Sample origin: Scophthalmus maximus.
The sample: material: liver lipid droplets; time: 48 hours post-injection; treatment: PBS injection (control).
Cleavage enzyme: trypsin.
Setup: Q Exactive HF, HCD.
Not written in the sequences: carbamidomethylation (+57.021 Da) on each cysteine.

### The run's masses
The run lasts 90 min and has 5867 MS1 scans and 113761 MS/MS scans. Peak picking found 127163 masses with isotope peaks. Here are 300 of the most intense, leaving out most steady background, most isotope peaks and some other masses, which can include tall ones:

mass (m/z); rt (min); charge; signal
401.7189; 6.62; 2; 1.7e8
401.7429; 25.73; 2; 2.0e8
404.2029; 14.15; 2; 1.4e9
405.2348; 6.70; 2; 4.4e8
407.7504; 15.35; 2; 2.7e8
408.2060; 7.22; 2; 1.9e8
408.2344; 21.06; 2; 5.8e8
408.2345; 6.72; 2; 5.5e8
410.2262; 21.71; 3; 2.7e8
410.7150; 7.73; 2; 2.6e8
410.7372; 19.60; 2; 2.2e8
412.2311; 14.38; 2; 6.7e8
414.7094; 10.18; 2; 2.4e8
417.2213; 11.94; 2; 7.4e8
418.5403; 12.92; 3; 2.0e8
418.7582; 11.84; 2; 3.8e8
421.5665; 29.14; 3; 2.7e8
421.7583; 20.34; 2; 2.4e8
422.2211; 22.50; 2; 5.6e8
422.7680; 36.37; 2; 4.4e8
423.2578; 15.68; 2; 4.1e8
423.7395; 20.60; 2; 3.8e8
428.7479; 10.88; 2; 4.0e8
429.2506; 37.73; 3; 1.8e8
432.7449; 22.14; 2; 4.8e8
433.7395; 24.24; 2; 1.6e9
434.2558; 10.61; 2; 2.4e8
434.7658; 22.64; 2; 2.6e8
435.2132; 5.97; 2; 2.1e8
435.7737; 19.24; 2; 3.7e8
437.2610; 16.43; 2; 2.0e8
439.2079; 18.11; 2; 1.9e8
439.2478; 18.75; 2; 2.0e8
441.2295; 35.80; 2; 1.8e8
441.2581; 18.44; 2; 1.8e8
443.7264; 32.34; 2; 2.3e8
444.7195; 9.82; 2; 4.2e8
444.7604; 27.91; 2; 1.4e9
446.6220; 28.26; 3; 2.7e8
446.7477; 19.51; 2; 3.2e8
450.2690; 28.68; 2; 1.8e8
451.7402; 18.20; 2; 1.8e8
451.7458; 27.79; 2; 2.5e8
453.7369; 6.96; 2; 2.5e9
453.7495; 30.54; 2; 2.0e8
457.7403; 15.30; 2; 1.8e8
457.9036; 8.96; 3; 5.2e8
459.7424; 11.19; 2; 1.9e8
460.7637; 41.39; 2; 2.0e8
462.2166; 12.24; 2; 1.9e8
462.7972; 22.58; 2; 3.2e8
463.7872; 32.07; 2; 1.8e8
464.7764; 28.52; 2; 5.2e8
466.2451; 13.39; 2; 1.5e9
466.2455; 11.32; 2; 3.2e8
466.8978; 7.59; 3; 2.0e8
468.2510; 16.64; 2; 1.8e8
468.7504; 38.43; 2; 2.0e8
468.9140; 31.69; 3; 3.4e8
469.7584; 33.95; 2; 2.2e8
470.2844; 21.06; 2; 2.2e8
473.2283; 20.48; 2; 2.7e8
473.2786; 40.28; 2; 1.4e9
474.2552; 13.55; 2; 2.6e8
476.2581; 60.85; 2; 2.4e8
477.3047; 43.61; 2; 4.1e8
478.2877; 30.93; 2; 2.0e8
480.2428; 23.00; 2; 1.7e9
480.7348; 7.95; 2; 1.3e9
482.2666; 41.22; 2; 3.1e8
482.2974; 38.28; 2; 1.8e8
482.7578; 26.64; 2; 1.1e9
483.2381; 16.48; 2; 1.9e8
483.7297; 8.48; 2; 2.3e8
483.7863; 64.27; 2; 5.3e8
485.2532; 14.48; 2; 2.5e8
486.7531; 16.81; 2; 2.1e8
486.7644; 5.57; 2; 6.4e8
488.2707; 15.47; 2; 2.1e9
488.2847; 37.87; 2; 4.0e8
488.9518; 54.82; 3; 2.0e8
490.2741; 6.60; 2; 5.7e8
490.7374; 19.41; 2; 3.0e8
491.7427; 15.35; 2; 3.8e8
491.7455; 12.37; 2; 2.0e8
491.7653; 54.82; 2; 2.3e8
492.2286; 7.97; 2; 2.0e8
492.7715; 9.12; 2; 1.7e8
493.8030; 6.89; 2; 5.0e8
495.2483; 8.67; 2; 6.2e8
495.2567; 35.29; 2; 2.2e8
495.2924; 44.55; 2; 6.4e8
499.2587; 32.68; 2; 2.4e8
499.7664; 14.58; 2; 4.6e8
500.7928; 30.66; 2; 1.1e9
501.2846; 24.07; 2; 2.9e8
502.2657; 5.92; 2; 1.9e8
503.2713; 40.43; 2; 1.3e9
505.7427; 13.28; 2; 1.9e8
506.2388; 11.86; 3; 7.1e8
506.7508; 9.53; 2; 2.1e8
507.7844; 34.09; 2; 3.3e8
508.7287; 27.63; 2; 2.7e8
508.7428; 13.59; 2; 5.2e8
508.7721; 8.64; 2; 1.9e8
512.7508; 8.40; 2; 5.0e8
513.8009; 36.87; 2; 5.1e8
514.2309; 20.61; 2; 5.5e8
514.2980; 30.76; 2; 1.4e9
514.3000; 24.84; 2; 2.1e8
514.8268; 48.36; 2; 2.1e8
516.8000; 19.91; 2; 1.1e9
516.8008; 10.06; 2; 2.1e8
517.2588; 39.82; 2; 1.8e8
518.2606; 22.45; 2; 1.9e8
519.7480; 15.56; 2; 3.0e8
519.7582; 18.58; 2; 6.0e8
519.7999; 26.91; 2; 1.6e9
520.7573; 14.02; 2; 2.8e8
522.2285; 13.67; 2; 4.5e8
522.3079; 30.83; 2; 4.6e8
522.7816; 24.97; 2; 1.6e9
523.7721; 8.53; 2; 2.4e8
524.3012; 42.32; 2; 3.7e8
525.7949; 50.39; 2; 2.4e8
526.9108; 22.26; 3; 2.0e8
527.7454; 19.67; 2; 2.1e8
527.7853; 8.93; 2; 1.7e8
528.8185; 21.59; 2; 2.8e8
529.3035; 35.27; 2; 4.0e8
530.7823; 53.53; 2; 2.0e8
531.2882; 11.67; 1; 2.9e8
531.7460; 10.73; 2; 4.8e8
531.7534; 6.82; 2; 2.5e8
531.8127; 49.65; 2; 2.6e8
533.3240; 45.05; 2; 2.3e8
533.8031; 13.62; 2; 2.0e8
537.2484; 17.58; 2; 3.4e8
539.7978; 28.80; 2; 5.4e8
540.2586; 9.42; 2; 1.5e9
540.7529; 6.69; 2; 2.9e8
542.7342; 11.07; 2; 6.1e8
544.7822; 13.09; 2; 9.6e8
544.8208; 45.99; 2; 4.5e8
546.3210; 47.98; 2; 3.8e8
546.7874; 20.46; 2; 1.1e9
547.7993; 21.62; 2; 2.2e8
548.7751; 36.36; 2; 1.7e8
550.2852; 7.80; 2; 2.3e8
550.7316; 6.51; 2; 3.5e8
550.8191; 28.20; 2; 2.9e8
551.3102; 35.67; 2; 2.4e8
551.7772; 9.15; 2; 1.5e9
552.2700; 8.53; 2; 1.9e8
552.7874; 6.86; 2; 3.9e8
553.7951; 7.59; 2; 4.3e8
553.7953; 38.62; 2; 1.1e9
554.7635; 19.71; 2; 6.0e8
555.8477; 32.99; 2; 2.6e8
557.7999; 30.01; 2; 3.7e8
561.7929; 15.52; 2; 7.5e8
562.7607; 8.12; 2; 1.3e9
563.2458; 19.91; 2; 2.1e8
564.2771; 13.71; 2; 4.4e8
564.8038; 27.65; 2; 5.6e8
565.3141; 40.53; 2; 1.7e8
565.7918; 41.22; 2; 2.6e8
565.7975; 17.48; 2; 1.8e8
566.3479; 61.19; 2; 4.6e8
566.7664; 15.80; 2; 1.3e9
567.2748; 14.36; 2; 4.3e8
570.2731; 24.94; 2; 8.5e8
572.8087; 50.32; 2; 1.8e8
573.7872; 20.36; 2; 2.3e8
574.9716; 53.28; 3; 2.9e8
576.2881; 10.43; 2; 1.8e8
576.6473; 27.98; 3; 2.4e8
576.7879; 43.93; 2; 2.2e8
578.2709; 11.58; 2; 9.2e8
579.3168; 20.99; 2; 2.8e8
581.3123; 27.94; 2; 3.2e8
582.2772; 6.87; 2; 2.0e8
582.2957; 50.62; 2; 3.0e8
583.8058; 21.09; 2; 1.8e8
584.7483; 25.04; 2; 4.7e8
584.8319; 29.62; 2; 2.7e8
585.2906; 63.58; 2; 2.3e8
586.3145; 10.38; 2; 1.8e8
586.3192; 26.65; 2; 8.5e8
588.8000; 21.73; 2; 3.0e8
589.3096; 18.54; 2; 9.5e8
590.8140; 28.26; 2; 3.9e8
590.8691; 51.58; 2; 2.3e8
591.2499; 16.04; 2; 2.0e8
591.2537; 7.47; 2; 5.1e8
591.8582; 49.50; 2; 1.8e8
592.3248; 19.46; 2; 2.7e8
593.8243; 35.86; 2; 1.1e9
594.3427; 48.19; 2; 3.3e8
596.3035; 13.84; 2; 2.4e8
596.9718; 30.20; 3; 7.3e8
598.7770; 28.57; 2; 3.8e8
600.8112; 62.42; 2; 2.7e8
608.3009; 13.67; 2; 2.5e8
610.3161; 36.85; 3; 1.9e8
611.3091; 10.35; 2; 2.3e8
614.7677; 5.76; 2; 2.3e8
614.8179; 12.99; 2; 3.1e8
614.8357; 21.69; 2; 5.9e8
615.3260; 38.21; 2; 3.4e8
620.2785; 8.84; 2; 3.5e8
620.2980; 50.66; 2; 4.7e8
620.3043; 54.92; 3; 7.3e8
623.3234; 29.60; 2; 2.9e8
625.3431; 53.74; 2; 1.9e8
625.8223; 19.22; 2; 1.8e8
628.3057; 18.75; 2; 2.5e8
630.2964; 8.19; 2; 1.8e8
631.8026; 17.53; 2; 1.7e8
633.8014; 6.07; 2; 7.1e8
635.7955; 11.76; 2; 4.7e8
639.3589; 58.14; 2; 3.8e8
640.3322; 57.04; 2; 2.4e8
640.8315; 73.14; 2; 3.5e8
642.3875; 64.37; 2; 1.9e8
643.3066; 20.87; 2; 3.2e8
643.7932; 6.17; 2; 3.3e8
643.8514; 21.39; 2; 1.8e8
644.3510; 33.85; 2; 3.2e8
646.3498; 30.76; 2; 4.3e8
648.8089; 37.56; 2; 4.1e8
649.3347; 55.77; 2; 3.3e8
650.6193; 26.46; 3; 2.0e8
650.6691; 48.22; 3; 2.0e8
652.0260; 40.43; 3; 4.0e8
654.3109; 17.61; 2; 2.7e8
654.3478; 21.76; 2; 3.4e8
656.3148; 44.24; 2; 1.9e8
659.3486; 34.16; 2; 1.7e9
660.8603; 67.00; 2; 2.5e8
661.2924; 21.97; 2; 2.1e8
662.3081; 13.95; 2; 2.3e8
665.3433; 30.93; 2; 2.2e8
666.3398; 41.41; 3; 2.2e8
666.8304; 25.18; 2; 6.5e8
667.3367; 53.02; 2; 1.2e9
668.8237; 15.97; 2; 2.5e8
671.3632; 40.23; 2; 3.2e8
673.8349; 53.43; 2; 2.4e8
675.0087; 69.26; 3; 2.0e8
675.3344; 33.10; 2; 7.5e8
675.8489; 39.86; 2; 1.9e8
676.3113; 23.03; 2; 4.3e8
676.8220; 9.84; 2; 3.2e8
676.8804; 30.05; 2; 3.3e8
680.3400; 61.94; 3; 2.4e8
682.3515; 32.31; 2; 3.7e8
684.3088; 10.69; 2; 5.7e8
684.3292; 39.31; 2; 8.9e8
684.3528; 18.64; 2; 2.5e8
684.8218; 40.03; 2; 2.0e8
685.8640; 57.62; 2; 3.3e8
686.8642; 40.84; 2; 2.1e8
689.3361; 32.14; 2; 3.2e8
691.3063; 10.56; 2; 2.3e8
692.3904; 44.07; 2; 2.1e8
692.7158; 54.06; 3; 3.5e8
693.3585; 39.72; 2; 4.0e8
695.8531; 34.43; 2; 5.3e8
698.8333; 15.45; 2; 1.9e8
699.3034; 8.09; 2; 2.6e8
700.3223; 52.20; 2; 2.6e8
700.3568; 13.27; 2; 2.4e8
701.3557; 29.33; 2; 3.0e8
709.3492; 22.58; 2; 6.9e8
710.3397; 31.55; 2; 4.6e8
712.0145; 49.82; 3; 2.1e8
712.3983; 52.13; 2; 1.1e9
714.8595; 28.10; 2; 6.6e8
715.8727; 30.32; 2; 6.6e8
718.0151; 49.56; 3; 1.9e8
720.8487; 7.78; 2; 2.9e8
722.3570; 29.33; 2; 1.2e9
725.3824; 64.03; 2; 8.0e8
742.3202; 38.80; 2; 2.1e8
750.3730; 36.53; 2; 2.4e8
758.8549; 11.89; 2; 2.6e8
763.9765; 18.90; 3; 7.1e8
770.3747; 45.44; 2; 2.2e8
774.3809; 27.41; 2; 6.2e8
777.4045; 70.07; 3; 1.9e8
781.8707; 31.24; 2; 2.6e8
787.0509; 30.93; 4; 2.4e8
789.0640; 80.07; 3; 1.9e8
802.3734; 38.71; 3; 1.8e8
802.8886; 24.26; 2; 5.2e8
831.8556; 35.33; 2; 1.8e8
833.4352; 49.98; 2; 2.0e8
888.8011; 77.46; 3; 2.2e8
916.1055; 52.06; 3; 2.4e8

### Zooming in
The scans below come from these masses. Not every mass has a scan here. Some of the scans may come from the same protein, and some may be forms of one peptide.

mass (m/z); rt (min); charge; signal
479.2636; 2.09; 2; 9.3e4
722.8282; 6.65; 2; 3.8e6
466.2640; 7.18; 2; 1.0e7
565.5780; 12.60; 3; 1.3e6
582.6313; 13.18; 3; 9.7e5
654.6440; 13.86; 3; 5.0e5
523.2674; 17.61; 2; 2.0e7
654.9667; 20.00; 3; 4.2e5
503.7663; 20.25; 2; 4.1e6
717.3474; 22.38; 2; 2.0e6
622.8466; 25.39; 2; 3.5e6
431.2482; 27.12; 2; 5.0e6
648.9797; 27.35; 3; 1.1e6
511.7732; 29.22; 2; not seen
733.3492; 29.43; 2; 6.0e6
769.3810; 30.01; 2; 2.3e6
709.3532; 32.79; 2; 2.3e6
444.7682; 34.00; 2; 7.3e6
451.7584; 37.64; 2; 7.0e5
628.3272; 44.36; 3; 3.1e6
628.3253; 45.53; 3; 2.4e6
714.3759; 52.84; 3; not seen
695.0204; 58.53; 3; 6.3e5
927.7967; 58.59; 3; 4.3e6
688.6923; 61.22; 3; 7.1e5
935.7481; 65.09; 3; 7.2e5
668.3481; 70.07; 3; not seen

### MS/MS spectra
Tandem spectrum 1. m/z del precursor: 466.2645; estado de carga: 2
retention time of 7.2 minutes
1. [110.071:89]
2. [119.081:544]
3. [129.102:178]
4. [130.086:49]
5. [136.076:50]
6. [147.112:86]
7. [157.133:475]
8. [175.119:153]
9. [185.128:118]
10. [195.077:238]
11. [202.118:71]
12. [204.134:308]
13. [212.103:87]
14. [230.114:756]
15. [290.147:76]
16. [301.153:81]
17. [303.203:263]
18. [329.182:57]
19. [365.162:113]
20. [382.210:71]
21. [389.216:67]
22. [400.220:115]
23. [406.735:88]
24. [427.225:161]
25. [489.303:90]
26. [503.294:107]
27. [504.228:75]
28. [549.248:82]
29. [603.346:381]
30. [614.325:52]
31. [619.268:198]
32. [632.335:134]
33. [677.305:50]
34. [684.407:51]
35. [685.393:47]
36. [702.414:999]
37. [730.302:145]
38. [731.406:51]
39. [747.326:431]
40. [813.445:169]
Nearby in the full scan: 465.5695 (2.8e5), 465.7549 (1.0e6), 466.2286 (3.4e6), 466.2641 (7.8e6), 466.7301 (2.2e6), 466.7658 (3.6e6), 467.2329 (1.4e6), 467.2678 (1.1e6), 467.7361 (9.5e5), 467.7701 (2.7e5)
Peak assignments:
* 147.112 = y1
* 204.134 = y2
* 303.203 = y3
* 489.303 = y5
* 603.346 = y6
* 702.414 = y7
* 230.114 = b2
* 329.182 = b3
* 129.102 = y1-H2O
* 130.086 = y1-NH3
* 684.407 = y7-H2O
* 685.393 = y7-NH3
* 813.445 = y8-NH3
* 406.735 = y8-H2O²⁺
* 212.103 = b2-H2O
* 202.118 = a2
* 301.153 = int. VNS
* 400.220 = int. VNSV
Interpretation: TQVNSVVGK, 0.99

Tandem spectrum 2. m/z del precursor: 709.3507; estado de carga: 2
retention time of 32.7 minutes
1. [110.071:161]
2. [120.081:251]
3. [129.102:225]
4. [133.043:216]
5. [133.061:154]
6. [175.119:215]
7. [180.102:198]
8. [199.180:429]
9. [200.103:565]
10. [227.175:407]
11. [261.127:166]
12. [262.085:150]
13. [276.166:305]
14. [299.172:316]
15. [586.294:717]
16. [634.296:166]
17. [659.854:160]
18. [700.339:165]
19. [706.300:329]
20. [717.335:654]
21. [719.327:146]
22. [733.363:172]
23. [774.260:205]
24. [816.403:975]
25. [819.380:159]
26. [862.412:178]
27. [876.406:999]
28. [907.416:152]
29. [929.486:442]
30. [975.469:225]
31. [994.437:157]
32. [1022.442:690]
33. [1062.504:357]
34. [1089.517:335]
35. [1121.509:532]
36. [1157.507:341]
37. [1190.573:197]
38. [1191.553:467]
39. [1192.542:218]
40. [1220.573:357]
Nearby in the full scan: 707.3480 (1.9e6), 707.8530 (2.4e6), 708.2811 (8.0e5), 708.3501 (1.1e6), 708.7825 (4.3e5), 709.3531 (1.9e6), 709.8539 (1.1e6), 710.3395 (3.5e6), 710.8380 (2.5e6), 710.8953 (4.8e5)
Peak assignments:
* 175.119 = y1
* 586.294 = y5
* 717.335 = y6
* 816.403 = y7
* 929.486 = y8
* 1089.517 = y9
* 1190.573 = y10
* 700.339 = parent-H2O²⁺
* 133.043 = imm(C(cam))
Interpretation: AGVTCIVMPAENR, 0.99
Apparently also in the isolation window: ILESVGIEADDTR (2+), giving b2 227.175, y2 276.166, y6 706.300, y7 819.380, y8 876.406, y9 975.469, y10 1062.504, y11 1191.553

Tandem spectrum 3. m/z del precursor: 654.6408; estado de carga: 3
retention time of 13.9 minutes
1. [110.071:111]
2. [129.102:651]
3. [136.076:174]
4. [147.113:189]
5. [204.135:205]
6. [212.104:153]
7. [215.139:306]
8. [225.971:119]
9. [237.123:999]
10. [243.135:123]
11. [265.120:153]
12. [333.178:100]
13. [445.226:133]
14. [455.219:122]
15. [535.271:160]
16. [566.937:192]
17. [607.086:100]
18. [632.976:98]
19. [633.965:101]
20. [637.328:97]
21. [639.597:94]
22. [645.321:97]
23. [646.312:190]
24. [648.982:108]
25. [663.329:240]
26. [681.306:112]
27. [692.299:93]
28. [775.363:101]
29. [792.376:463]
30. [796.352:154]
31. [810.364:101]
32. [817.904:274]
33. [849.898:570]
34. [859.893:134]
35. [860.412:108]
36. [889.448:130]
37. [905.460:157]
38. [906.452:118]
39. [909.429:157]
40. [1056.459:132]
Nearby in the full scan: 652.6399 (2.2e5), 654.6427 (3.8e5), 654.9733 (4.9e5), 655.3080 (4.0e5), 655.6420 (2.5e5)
Peak assignments:
* 147.113 = y1
* 204.135 = y2
* 333.178 = y3
* 535.271 = y5
* 663.329 = y6
* 792.376 = y7
* 905.460 = y8
* 859.893 = y15²⁺
* 243.135 = b2
* 909.429 = b8
* 455.219 = b8²⁺
* 1056.459 = b9
* 129.102 = y1-H2O
* 645.321 = y6-H2O
* 646.312 = y6-NH3
* 681.306 = y12-H2O²⁺
* 215.139 = a2
* 632.976 = parent-CH4SO³⁺
Interpretation: LEKPNPDDM(ox)LEQTTEGK picked at isotope +1, 0.90

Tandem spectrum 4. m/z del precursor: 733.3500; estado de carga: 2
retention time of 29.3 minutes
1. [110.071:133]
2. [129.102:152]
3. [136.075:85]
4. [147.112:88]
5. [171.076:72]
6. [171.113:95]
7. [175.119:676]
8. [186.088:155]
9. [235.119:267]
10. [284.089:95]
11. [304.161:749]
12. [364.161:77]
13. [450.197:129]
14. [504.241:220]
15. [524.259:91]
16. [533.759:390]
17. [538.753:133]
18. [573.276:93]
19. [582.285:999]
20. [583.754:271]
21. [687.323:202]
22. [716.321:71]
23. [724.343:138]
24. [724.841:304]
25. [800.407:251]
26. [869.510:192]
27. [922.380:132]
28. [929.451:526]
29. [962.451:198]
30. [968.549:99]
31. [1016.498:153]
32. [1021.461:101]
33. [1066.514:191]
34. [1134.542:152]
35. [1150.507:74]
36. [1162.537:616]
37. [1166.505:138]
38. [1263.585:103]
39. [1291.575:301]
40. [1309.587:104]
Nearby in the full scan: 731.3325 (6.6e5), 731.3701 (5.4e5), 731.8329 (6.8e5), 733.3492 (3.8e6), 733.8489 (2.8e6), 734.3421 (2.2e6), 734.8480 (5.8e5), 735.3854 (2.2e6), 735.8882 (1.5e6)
Peak assignments: none made
Interpretation: none found

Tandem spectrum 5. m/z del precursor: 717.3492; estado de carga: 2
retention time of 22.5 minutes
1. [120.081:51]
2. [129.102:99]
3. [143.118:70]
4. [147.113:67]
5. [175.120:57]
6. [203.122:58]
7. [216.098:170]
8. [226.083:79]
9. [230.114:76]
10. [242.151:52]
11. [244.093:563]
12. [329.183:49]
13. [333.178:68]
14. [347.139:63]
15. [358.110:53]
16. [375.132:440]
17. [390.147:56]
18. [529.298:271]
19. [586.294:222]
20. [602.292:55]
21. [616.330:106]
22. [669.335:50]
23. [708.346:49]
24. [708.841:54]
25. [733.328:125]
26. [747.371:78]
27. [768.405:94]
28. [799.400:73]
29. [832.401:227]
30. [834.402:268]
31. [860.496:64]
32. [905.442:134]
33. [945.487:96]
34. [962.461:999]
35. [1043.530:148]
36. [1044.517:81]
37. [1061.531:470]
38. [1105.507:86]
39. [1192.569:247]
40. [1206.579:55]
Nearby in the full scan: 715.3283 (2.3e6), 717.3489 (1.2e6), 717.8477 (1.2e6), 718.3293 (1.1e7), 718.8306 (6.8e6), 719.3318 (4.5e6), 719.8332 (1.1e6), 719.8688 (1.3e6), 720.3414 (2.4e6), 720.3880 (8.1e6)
Against scan 2, this peptide measures about 16.00 Da heavier. Shared peaks include that scan's y1 and y5. Moved by the same mass: scan 2's y6 to 733.328, y7 to 832.401, y8 to 945.487, y9 to 1105.507, y10 to 1206.579.
Peak assignments:
* 175.120 = y1
* 586.294 = y5
* 733.328 = y6
* 832.401 = y7
* 945.487 = y8
* 1105.507 = y9
* 1206.579 = y10
* 329.183 = b4
* 602.292 = b6
* 669.335 = y6-CH4SO
* 768.405 = y7-CH4SO
* 708.346 = parent-H2O²⁺
* 708.841 = parent-NH3²⁺
Interpretation: AGVTCIVM(ox)PAENR, 0.99
Apparently also in the isolation window: NEMVGASMSPVGEK (2+), giving y1 147.113, b2 244.093, y3 333.178, b3 375.132, y5 529.298, y6 616.330, y7 747.371, y8 834.402, y9 905.442, y10 962.461, y11 1061.531, y12 1192.569

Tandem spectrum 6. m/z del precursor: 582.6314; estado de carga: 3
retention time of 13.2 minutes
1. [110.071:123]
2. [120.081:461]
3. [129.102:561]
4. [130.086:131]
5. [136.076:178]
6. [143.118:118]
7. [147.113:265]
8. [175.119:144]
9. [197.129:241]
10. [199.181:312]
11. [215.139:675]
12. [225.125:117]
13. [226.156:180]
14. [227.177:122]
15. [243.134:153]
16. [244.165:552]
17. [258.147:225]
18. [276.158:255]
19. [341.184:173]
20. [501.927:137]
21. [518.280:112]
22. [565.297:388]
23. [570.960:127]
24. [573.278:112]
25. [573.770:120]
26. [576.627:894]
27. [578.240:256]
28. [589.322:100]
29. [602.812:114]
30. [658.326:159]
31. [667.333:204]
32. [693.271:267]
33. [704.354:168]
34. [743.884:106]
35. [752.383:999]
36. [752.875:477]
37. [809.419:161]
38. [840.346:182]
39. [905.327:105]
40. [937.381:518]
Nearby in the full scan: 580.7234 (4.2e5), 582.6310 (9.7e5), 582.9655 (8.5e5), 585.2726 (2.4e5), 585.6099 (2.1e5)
Peak assignments:
* 147.113 = y1
* 276.158 = y2
* 518.280 = y4
* 589.322 = y5
* 704.354 = y6
* 602.812 = y10²⁺
* 667.333 = y11²⁺
* 752.383 = y13²⁺
* 501.927 = y13³⁺
* 243.134 = b2
* 129.102 = y1-H2O
* 130.086 = y1-NH3
* 258.147 = y2-H2O
* 658.326 = y11-H2O²⁺
* 743.884 = y13-NH3²⁺
* 225.125 = b2-H2O
* 215.139 = a2
* 576.627 = parent-H2O³⁺
Interpretation: ELGLEKEDKDAIEEK, 0.99

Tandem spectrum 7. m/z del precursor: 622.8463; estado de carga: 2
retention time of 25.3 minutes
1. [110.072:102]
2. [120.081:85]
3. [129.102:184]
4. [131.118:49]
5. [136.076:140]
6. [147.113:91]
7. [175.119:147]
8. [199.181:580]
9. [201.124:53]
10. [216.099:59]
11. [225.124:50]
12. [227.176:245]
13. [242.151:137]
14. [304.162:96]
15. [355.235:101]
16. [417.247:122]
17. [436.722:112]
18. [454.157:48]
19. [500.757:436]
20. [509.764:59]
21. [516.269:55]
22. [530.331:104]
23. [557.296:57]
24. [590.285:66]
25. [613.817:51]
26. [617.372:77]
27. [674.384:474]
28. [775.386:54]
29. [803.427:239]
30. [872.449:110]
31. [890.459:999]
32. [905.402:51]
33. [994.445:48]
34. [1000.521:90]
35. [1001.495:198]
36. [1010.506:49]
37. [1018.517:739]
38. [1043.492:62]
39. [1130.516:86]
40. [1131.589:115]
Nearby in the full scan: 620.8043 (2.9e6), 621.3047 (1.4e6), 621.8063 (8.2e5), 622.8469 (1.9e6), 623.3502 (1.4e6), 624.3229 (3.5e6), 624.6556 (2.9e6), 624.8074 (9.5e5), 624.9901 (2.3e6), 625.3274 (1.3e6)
Peak assignments:
* 175.119 = y1
* 304.162 = y2
* 417.247 = y3
* 530.331 = y4
* 674.384 = y6
* 803.427 = y7
* 890.459 = y8
* 1018.517 = y9
* 509.764 = y9²⁺
* 227.176 = b2
* 355.235 = b3
* 872.449 = y8-H2O
* 1001.495 = y9-NH3
* 500.757 = y9-H2O²⁺
* 557.296 = y10-H2O²⁺
* 199.181 = a2
* 201.124 = int. SL
* 216.099 = int. QS
* 242.151 = int. LQ
Interpretation: ILQSEGSLIER, 0.99

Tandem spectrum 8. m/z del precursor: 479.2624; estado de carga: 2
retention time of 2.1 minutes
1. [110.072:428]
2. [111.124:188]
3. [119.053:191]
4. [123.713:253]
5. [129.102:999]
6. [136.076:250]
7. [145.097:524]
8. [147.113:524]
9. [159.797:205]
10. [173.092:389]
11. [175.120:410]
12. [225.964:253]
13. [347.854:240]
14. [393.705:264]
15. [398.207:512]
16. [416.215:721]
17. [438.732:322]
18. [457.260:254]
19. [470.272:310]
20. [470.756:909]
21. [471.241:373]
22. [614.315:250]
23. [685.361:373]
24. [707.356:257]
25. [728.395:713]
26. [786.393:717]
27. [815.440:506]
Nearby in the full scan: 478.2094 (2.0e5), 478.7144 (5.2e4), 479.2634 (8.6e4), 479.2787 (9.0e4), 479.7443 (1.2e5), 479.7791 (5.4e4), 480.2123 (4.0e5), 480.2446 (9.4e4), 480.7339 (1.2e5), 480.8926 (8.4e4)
Peak assignments: none made
Interpretation: none found

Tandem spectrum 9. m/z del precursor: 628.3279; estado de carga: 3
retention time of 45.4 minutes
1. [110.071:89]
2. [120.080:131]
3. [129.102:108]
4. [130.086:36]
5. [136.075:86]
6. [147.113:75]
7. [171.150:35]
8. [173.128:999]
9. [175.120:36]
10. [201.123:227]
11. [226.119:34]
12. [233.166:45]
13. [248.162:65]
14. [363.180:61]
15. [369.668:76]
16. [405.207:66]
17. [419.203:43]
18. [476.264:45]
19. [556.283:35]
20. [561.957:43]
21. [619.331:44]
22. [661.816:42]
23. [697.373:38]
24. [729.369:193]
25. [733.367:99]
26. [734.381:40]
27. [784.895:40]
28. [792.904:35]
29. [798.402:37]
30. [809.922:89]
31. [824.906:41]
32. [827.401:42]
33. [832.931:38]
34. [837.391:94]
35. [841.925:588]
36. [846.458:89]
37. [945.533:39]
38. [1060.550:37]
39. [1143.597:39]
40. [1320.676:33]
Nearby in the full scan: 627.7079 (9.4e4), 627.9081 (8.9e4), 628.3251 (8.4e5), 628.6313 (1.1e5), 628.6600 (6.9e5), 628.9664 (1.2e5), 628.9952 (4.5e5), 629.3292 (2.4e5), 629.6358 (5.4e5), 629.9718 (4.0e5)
Peak assignments:
* 147.113 = y1
* 248.162 = y2
* 619.331 = y5
* 733.367 = y6
* 846.458 = y7
* 945.533 = y8
* 1060.550 = y9
* 1320.676 = y11
* 729.369 = y12²⁺
* 841.925 = y14²⁺
* 201.123 = b2
* 129.102 = y1-H2O
* 130.086 = y1-NH3
* 1143.597 = y10-CH4SO
* 697.373 = y12-CH4SO²⁺
* 784.895 = y13-NH3²⁺
* 809.922 = y14-CH4SO²⁺
* 832.931 = y14-H2O²⁺
* 173.128 = a2
* 226.119 = int. PQ
* 363.180 = int. PQH
* 476.264 = int. PQHI
* 110.071 = imm(H)
Interpretation: TVPQHIM(ox)DVINEELTK, 0.90

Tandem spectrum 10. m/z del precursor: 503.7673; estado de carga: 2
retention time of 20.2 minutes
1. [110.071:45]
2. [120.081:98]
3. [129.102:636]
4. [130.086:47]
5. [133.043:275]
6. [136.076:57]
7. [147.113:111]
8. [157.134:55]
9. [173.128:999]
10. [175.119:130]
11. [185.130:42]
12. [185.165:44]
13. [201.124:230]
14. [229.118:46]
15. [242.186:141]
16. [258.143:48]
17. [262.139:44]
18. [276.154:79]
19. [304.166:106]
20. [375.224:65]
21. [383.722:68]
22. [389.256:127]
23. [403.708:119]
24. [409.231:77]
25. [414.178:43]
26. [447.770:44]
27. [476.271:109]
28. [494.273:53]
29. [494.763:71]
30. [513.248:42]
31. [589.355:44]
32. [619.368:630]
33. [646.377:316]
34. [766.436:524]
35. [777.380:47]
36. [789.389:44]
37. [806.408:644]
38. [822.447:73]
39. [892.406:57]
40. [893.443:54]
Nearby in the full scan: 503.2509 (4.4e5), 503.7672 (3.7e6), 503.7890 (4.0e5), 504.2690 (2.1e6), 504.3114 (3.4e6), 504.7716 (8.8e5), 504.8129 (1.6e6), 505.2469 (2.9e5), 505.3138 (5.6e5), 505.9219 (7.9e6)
Peak assignments:
* 147.113 = y1
* 276.154 = y2
* 375.224 = y3
* 476.271 = y4
* 589.355 = y5
* 646.377 = y6
* 806.408 = y7
* 403.708 = y7²⁺
* 201.124 = b2
* 129.102 = y1-H2O
* 130.086 = y1-NH3
* 258.143 = y2-H2O
* 513.248 = b5-H2O
* 173.128 = a2
* 494.763 = parent-H2O²⁺
* 229.118 = int. VE
* 133.043 = imm(C(cam))
Interpretation: SLCGLTVEK, 0.99

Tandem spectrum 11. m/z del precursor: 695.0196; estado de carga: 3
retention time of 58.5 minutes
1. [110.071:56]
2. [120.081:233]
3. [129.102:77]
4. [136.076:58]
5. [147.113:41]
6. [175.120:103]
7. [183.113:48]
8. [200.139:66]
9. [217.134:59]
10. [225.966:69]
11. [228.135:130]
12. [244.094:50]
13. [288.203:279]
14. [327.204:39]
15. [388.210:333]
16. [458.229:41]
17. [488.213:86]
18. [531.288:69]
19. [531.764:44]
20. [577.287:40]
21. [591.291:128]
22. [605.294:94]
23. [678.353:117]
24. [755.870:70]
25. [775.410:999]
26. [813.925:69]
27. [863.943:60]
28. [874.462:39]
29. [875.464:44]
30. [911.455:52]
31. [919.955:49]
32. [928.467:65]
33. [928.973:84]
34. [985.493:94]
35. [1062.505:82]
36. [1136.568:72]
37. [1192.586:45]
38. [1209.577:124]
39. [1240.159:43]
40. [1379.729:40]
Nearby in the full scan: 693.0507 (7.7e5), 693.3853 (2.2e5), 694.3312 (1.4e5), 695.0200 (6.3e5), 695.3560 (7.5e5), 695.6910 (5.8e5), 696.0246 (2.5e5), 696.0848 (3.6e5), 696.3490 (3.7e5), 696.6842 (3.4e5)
Peak assignments:
* 175.120 = y1
* 288.203 = y2
* 531.288 = y4
* 678.353 = y5
* 775.410 = y6
* 388.210 = y6²⁺
* 874.462 = y7
* 1136.568 = y9
* 863.943 = y14²⁺
* 928.467 = y15²⁺
* 985.493 = y16²⁺
* 228.135 = b2
* 458.229 = b4
* 605.294 = b5
* 1062.505 = b9
* 531.764 = b9²⁺
* 1209.577 = b10
* 919.955 = y15-NH3²⁺
* 200.139 = a2
* 244.094 = int. NE
* 488.213 = int. PFQD
* 120.081 = imm(F)
* 875.464 = y7 13C
* 928.973 = y15²⁺ 13C
Interpretation: INETFVDKDFVPFQDIR, 0.99

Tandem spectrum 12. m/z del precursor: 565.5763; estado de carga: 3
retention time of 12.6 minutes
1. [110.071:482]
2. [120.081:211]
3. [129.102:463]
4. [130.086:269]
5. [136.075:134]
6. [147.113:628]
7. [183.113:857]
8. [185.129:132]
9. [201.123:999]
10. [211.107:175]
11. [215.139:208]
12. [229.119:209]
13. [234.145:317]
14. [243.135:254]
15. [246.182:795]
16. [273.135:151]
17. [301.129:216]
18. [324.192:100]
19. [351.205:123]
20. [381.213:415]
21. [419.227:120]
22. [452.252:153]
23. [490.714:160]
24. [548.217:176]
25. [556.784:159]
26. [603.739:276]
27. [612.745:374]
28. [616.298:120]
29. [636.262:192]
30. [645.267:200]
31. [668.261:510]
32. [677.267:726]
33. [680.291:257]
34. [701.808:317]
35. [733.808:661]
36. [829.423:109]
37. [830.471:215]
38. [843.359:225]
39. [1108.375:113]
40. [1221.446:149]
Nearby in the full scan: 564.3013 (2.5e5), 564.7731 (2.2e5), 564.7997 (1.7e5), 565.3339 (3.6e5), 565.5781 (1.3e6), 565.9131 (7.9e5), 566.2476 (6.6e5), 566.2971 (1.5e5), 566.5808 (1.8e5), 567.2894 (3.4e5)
Peak assignments:
* 147.113 = y1
* 246.182 = y2
* 680.291 = y6
* 843.359 = y7
* 490.714 = y8²⁺
* 612.745 = y10²⁺
* 677.267 = y11²⁺
* 733.808 = y12²⁺
* 229.119 = b2
* 129.102 = y1-H2O
* 130.086 = y1-NH3
* 616.298 = y6-CH4SO
* 603.739 = y10-H2O²⁺
* 645.267 = y11-CH4SO²⁺
* 668.261 = y11-H2O²⁺
* 701.808 = y12-CH4SO²⁺
* 211.107 = b2-H2O
* 324.192 = b3-H2O
* 201.123 = a2
* 215.139 = int. LE-CO
* 243.135 = int. LE
* 273.135 = int. HY-CO
* 301.129 = int. HY
* 110.071 = imm(H)
* 136.075 = imm(Y)
Interpretation: EVLEEDHYGM(ox)DDVK, 0.99

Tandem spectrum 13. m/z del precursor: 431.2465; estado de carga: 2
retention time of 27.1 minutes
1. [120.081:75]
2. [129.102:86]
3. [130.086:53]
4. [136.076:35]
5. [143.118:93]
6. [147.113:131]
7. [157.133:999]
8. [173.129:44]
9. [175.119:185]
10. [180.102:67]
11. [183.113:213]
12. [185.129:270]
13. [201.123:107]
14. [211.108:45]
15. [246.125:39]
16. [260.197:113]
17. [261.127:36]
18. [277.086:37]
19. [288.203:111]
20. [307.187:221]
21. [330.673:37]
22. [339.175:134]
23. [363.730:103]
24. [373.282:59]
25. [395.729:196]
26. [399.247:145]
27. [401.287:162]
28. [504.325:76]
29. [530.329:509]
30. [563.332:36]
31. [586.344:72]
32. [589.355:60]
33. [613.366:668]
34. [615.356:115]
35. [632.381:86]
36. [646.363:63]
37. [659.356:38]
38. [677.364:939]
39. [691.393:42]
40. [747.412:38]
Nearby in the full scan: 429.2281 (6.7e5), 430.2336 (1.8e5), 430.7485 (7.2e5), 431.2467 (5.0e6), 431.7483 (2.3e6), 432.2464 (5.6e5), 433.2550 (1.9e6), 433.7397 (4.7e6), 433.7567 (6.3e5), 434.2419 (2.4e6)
Peak assignments:
* 175.119 = y1
* 288.203 = y2
* 401.287 = y3
* 530.329 = y4
* 677.364 = y5
* 395.729 = y6²⁺
* 185.129 = b2
* 613.366 = y5-CH4SO
* 659.356 = y5-H2O
* 330.673 = y5-NH3²⁺
* 363.730 = y6-CH4SO²⁺
* 157.133 = a2
* 399.247 = parent-CH4SO²⁺
* 261.127 = int. LM(ox)
* 277.086 = int. M(ox)E
Interpretation: ALM(ox)ELLR, 0.99

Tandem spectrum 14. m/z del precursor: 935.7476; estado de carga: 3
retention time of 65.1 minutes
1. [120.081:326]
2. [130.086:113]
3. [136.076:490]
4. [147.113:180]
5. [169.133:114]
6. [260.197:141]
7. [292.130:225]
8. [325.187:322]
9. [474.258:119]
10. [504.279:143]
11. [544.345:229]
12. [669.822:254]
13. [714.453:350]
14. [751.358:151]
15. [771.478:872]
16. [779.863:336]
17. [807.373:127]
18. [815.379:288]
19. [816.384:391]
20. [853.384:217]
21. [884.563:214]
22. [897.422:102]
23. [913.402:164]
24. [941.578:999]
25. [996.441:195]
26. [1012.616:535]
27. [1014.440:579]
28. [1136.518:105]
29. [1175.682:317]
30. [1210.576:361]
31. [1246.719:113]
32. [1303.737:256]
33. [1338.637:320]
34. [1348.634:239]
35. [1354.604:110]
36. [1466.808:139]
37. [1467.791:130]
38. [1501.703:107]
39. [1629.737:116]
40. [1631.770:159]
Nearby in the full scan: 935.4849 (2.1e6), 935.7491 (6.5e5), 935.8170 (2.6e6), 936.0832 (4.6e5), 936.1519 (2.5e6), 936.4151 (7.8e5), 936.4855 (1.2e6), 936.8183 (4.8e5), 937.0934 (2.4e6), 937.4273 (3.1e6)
Peak assignments:
* 504.279 = y4
* 1348.634 = y12
* 1631.770 = y14
* 816.384 = y14²⁺
* 807.373 = y14-H2O²⁺
* 136.076 = imm(Y)
Interpretation: NYM(ox)DWLTSM(ox)PWGTNSEENLSLER, 0.60
Apparently also in the isolation window: FLAEDHEATPVQYGAYAGIGGIGNIIK (3+), giving y1 147.113, y2 260.197, y5 544.345, y7 714.453, y9 884.563, b8 913.402, y10 941.578, y11 1012.616, y12 1175.682, b11 1210.576, y13 1246.719, y14 1303.737, b12 1338.637, y15 1466.808, b13 1501.703

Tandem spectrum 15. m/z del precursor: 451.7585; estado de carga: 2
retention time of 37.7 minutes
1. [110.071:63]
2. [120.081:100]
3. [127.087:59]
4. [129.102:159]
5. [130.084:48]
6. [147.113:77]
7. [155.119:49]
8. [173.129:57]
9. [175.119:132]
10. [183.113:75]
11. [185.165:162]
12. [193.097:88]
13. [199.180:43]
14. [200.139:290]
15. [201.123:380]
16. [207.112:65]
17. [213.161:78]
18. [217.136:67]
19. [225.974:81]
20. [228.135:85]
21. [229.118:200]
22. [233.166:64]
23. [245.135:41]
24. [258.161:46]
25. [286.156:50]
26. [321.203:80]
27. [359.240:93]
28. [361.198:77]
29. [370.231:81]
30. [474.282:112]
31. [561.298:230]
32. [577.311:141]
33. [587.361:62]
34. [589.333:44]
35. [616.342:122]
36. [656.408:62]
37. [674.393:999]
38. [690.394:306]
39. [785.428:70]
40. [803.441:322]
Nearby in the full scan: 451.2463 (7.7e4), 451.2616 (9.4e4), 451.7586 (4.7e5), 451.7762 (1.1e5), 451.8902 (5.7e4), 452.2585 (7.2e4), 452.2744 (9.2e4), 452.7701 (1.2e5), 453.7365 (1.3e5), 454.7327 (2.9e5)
Peak assignments:
* 175.119 = y1
* 361.198 = y2
* 474.282 = y3
* 587.361 = y4
* 674.393 = y5
* 803.441 = y6
* 229.118 = b2
* 785.428 = y6-H2O
* 201.123 = a2
Interpretation: VESLLWR, 0.99

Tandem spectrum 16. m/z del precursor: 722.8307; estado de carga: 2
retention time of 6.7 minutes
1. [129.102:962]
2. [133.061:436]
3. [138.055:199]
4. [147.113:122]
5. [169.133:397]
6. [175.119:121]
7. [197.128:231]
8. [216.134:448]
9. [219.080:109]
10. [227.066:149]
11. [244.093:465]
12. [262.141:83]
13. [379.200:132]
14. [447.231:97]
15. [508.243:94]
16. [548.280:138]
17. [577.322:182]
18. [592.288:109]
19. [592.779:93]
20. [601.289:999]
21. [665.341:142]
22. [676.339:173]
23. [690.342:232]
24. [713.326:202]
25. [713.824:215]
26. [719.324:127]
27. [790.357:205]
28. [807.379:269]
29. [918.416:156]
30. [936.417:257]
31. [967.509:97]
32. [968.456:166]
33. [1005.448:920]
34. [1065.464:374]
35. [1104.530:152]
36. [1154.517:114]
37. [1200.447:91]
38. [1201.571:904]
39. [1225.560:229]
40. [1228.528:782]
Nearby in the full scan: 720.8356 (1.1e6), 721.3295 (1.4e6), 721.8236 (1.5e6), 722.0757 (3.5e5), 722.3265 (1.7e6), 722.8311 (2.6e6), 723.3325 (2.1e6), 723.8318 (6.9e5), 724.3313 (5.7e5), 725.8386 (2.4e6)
Peak assignments:
* 147.113 = y1
* 262.141 = y2
* 719.324 = y6
* 790.357 = y7
* 918.416 = y8
* 1005.448 = y9
* 1201.571 = y11
* 601.289 = y11²⁺
* 244.093 = b2
* 129.102 = y1-H2O
* 592.288 = y11-H2O²⁺
* 592.779 = y11-NH3²⁺
* 227.066 = b2-NH3
* 713.824 = parent-H2O²⁺
* 169.133 = int. PV-CO
* 197.128 = int. PV
Interpretation: DQPVSQAEQAEDK, 0.99
Apparently also in the isolation window: SKYEEMQTSANR (2+), giving y1 175.119, b2 216.134, b3 379.200, y4 447.231, b4 508.243, y5 548.280, y6 676.339, y7 807.379, y8 936.417, y9 1065.464, y10 1228.528

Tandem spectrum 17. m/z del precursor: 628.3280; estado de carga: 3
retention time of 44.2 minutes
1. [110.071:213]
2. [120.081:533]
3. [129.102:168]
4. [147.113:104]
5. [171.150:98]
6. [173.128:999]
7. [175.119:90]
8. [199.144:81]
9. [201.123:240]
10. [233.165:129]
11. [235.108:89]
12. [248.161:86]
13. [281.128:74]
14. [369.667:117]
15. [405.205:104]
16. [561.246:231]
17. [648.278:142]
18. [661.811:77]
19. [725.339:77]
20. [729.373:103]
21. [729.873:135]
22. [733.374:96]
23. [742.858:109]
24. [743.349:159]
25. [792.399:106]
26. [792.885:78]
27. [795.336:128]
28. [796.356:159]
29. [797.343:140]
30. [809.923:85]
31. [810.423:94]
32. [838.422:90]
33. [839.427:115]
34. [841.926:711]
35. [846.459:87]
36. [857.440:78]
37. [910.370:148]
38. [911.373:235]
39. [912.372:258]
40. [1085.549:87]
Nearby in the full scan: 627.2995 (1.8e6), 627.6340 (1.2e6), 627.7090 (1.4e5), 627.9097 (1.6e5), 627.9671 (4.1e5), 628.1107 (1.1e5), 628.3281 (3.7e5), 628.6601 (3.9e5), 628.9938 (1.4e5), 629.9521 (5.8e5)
The same precursor as scan 9. Recurring here: scan 9's b2, y1, y2, y6, y7, y12²⁺ and y14²⁺.
Peak assignments:
* 147.113 = y1
* 248.161 = y2
* 733.374 = y6
* 846.459 = y7
* 729.373 = y12²⁺
* 841.926 = y14²⁺
* 201.123 = b2
* 129.102 = y1-H2O
* 809.923 = y14-CH4SO²⁺
* 173.128 = a2
* 110.071 = imm(H)
* 729.873 = y12²⁺ 13C
* 810.423 = y14-CH4SO²⁺ 13C
Interpretation: TVPQHIM(ox)DVINEELTK, 0.90
Apparently also in the isolation window: FSHQGVSLIDFSPCER (3+), giving y1 175.119, b2 235.108, y4 561.246, y5 648.278, b7 743.349, y7 910.370

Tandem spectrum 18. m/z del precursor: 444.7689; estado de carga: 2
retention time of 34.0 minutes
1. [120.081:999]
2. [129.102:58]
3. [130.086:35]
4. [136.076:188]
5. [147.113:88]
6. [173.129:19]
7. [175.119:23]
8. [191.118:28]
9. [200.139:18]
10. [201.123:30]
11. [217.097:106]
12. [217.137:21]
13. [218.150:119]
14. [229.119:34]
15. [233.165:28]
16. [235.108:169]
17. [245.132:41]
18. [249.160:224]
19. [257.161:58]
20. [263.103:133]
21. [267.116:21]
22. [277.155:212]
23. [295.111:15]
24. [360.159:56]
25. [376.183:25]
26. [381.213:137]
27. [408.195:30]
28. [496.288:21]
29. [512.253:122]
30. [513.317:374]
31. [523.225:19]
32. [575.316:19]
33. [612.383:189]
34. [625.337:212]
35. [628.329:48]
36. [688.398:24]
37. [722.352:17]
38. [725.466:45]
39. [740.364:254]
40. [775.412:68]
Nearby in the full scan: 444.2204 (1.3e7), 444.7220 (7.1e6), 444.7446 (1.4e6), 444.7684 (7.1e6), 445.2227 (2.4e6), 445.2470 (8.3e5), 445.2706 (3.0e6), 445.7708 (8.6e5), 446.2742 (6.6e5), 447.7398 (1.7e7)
Peak assignments:
* 175.119 = y1
* 513.317 = y4
* 257.161 = y4²⁺
* 612.383 = y5
* 725.466 = y6
* 277.155 = b2
* 496.288 = y4-NH3
* 249.160 = a2
* 136.076 = imm(Y)
Interpretation: YLVPQLR, 0.95

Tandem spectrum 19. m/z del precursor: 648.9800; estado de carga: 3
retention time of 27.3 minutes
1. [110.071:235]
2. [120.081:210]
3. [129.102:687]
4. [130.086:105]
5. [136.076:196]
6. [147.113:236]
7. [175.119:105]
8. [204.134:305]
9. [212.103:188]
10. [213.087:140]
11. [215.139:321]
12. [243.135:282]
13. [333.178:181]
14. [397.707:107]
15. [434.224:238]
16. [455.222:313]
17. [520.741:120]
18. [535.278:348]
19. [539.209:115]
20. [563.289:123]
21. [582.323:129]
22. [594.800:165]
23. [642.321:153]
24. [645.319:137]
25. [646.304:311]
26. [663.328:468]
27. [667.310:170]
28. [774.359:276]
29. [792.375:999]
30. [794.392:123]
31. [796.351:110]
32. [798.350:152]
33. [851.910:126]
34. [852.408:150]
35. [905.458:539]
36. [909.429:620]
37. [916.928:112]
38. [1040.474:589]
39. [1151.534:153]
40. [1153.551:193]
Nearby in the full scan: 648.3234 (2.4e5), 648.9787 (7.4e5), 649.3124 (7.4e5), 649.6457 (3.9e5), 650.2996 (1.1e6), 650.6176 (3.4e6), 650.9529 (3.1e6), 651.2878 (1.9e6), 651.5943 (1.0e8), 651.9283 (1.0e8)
Peak assignments:
* 147.113 = y1
* 204.134 = y2
* 333.178 = y3
* 434.224 = y4
* 535.278 = y5
* 663.328 = y6
* 792.375 = y7
* 905.458 = y8
* 1151.534 = y10
* 851.910 = y15²⁺
* 243.135 = b2
* 582.323 = b5
* 794.392 = b7
* 397.707 = b7²⁺
* 909.429 = b8
* 455.222 = b8²⁺
* 1040.474 = b9
* 520.741 = b9²⁺
* 1153.551 = b10
* 129.102 = y1-H2O
* 130.086 = y1-NH3
* 645.319 = y6-H2O
* 646.304 = y6-NH3
* 774.359 = y7-H2O
* 215.139 = a2
* 212.103 = int. PN
* 213.087 = int. PD
* 539.209 = int. PNPDD
* 852.408 = y15²⁺ 13C
Interpretation: LEKPNPDDMLEQTTEGK, 0.99

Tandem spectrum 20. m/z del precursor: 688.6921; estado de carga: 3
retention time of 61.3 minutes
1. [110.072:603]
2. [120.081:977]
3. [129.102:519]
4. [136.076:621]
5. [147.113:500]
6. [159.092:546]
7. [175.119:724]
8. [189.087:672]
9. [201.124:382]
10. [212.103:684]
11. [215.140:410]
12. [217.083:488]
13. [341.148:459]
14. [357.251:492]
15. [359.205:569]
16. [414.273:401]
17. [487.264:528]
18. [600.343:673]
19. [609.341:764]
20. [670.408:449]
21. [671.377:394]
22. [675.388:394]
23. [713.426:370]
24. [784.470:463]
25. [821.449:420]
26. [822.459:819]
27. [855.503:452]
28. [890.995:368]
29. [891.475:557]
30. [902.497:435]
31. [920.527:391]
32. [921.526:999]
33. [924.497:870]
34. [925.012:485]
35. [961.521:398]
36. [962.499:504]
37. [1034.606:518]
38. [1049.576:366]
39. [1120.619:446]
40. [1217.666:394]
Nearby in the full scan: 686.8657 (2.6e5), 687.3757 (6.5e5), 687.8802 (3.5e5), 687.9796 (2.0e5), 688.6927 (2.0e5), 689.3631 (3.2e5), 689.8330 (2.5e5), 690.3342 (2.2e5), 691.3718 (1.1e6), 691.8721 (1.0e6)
Peak assignments:
* 175.119 = y1
* 359.205 = y3
* 487.264 = y4
* 600.343 = y5
* 713.426 = y6
* 784.470 = y7
* 855.503 = y8
* 924.497 = y17²⁺
* 217.083 = b2
* 189.087 = a2
* 110.072 = imm(H)
* 159.092 = imm(W)
Interpretation: SEGSNLQHWGLAALLQPSR, 0.90

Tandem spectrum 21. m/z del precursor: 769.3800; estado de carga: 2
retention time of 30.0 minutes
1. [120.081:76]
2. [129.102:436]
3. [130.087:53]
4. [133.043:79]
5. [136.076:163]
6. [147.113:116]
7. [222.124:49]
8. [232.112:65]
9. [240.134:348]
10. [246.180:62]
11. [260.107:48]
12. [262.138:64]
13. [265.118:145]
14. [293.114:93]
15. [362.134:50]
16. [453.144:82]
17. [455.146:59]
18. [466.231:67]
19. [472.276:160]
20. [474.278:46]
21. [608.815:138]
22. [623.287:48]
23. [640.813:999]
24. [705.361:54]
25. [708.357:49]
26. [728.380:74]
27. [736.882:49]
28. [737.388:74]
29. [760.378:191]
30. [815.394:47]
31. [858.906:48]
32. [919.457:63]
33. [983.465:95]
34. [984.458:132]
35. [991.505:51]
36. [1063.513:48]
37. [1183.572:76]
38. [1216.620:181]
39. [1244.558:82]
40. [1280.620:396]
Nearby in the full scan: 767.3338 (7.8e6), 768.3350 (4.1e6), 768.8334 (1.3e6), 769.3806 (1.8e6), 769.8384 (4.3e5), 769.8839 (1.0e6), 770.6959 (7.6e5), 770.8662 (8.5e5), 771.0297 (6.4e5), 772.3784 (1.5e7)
Peak assignments:
* 147.113 = y1
* 262.138 = y2
* 466.231 = y4
* 708.357 = y6
* 1183.572 = y11
* 1280.620 = y12
* 640.813 = y12²⁺
* 129.102 = y1-H2O
* 130.087 = y1-NH3
* 991.505 = y9-CH4SO
* 1216.620 = y12-CH4SO
* 608.815 = y12-CH4SO²⁺
* 240.134 = b2-H2O
* 737.388 = parent-CH4SO²⁺
* 760.378 = parent-H2O²⁺
* 120.081 = imm(F)
Interpretation: EKPGASM(ox)ILEGFDK, 0.90

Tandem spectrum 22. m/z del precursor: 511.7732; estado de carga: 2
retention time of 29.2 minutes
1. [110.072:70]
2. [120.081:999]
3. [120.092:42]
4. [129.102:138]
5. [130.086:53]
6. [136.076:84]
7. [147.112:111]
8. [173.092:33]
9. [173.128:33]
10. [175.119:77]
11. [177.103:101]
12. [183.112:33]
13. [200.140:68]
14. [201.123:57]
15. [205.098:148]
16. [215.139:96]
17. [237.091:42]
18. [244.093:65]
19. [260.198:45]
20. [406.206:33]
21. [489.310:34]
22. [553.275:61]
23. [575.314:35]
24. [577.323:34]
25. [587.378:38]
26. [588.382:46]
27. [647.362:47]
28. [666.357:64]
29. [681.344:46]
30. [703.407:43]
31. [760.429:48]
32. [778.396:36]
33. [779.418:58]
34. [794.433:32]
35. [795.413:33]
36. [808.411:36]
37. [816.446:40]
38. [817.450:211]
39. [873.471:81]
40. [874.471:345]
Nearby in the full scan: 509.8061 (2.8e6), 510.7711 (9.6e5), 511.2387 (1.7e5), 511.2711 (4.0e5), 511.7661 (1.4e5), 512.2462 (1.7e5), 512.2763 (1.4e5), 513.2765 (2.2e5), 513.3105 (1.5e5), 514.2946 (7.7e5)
Peak assignments: none made
Interpretation: no reliable match

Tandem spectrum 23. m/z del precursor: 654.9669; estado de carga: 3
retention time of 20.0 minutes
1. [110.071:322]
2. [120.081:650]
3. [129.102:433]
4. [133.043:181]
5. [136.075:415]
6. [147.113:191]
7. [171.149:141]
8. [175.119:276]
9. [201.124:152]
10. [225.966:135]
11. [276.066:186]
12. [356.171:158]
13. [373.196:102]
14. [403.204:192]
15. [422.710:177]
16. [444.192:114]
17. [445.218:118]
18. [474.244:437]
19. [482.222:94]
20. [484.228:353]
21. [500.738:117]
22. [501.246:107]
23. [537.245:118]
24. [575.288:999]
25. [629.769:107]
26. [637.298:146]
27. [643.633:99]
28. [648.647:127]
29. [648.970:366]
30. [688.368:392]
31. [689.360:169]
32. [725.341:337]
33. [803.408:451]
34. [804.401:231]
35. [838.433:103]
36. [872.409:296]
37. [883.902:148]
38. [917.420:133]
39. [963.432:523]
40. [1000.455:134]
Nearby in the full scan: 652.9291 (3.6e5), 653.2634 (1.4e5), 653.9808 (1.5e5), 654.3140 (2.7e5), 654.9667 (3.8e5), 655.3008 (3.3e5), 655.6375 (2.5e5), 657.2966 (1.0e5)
Peak assignments:
* 175.119 = y1
* 403.204 = y3
* 474.244 = y4
* 575.288 = y5
* 688.368 = y6
* 803.408 = y7
* 963.432 = y8
* 482.222 = y8²⁺
* 356.171 = b3
* 484.228 = b4
* 725.341 = b7
* 872.409 = b8
* 1000.455 = b9
* 500.738 = b9²⁺
* 537.245 = y9-H2O²⁺
* 648.970 = parent-H2O³⁺
* 276.066 = int. CD
* 110.071 = imm(H)
* 120.081 = imm(F)
* 133.043 = imm(C(cam))
Interpretation: FAHQPSGFQCDLTANNR, 0.99

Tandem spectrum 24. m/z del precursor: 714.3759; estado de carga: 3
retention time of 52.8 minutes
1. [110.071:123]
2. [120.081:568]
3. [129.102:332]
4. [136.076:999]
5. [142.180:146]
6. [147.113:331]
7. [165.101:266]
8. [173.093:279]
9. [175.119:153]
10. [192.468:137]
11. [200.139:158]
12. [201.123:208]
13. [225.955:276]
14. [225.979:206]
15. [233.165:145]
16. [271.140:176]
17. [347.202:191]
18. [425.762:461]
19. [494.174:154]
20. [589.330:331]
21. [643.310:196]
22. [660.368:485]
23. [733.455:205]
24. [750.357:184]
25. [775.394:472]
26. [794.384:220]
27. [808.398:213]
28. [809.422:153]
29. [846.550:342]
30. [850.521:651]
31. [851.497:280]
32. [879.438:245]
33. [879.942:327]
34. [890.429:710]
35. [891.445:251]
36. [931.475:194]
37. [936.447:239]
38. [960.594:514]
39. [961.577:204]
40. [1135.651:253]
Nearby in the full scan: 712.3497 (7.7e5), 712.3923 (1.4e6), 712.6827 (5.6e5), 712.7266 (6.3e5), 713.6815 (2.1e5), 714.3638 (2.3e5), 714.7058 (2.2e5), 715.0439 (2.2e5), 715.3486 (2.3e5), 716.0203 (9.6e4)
Peak assignments: none made
Interpretation: unidentified

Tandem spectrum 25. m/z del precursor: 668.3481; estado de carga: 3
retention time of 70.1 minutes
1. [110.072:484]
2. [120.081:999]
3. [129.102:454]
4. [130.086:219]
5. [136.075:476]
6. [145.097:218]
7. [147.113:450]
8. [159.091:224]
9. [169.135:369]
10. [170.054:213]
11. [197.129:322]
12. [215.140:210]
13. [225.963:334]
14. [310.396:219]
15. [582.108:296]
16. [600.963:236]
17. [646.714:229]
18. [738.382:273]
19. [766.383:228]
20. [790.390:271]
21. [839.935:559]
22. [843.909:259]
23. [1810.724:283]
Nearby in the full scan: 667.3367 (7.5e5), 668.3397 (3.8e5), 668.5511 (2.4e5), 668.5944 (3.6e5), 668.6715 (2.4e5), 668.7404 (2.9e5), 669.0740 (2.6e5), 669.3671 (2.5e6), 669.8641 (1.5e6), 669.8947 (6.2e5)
Peak assignments: none made
Interpretation: unidentified

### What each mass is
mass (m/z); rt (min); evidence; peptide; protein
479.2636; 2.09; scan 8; unknown; -
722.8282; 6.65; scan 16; DQPVSQAEQAEDK; lonp1
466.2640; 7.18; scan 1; TQVNSVVGK; Reticulon (A0A6A4TEG8)
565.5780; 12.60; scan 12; EVLEEDHYGM(ox)DDVK; lonp1
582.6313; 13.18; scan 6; ELGLEKEDKDAIEEK; lonp1
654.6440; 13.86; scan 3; LEKPNPDDM(ox)LEQTTEGK picked at isotope +1; Reticulon (A0A6A4TEG8)
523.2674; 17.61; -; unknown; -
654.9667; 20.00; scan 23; FAHQPSGFQCDLTANNR; MTPAP
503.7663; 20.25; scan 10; SLCGLTVEK; lonp1
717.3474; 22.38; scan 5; AGVTCIVM(ox)PAENR; lonp1
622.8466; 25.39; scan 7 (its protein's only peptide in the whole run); ILQSEGSLIER; Transporter (A0A6A4SLS2) (rests on one peptide)
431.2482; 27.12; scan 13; ALM(ox)ELLR; lonp1
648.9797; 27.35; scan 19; LEKPNPDDMLEQTTEGK; Reticulon (A0A6A4TEG8)
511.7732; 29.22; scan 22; unknown; -
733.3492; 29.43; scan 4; unknown; -
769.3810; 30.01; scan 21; EKPGASM(ox)ILEGFDK; Reticulon (A0A6A4TEG8)
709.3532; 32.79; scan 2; AGVTCIVMPAENR; lonp1
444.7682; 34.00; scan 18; YLVPQLR; lonp1
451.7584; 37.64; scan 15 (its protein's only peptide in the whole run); VESLLWR; FTO (rests on one peptide)
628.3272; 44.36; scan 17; TVPQHIM(ox)DVINEELTK; lonp1
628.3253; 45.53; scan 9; TVPQHIM(ox)DVINEELTK; lonp1
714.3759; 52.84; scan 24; unknown; -
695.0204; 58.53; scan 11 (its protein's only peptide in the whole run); INETFVDKDFVPFQDIR; Peptidyl-prolyl cis-trans isomerase (A0A6A4RVG8) (rests on one peptide)
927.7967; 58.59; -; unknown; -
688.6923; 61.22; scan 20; SEGSNLQHWGLAALLQPSR; MTPAP
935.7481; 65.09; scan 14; NYM(ox)DWLTSM(ox)PWGTNSEENLSLER (uncertain); lonp1, if the peptide is right
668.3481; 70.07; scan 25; unknown; -

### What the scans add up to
- Scans 1, 3, 19 and 21: 3 peptides of Reticulon (F2P81_003531, A0A6A4TEG8). These scans cover residues 483-499, 503-516 and 685-693 of its 746 residues.
- Scans 2, 5, 6, 9, 10, 12, 13, 16, 17 and 18: 8 peptides of Lon protease homolog, mitochondrial (lonp1, A0A8D3D425). These scans cover residues 185-191, 293-305, 459-473, 482-497, 538-551, 726-741 and 957-969 of its 1004 residues. Scan 14 may belong here too.
- Scans 20 and 23: 2 peptides of Mitochondrial poly(A) polymerase (MTPAP, A0A8D2ZNX4). These scans cover residues 325-341 and 531-549 of its 581 residues.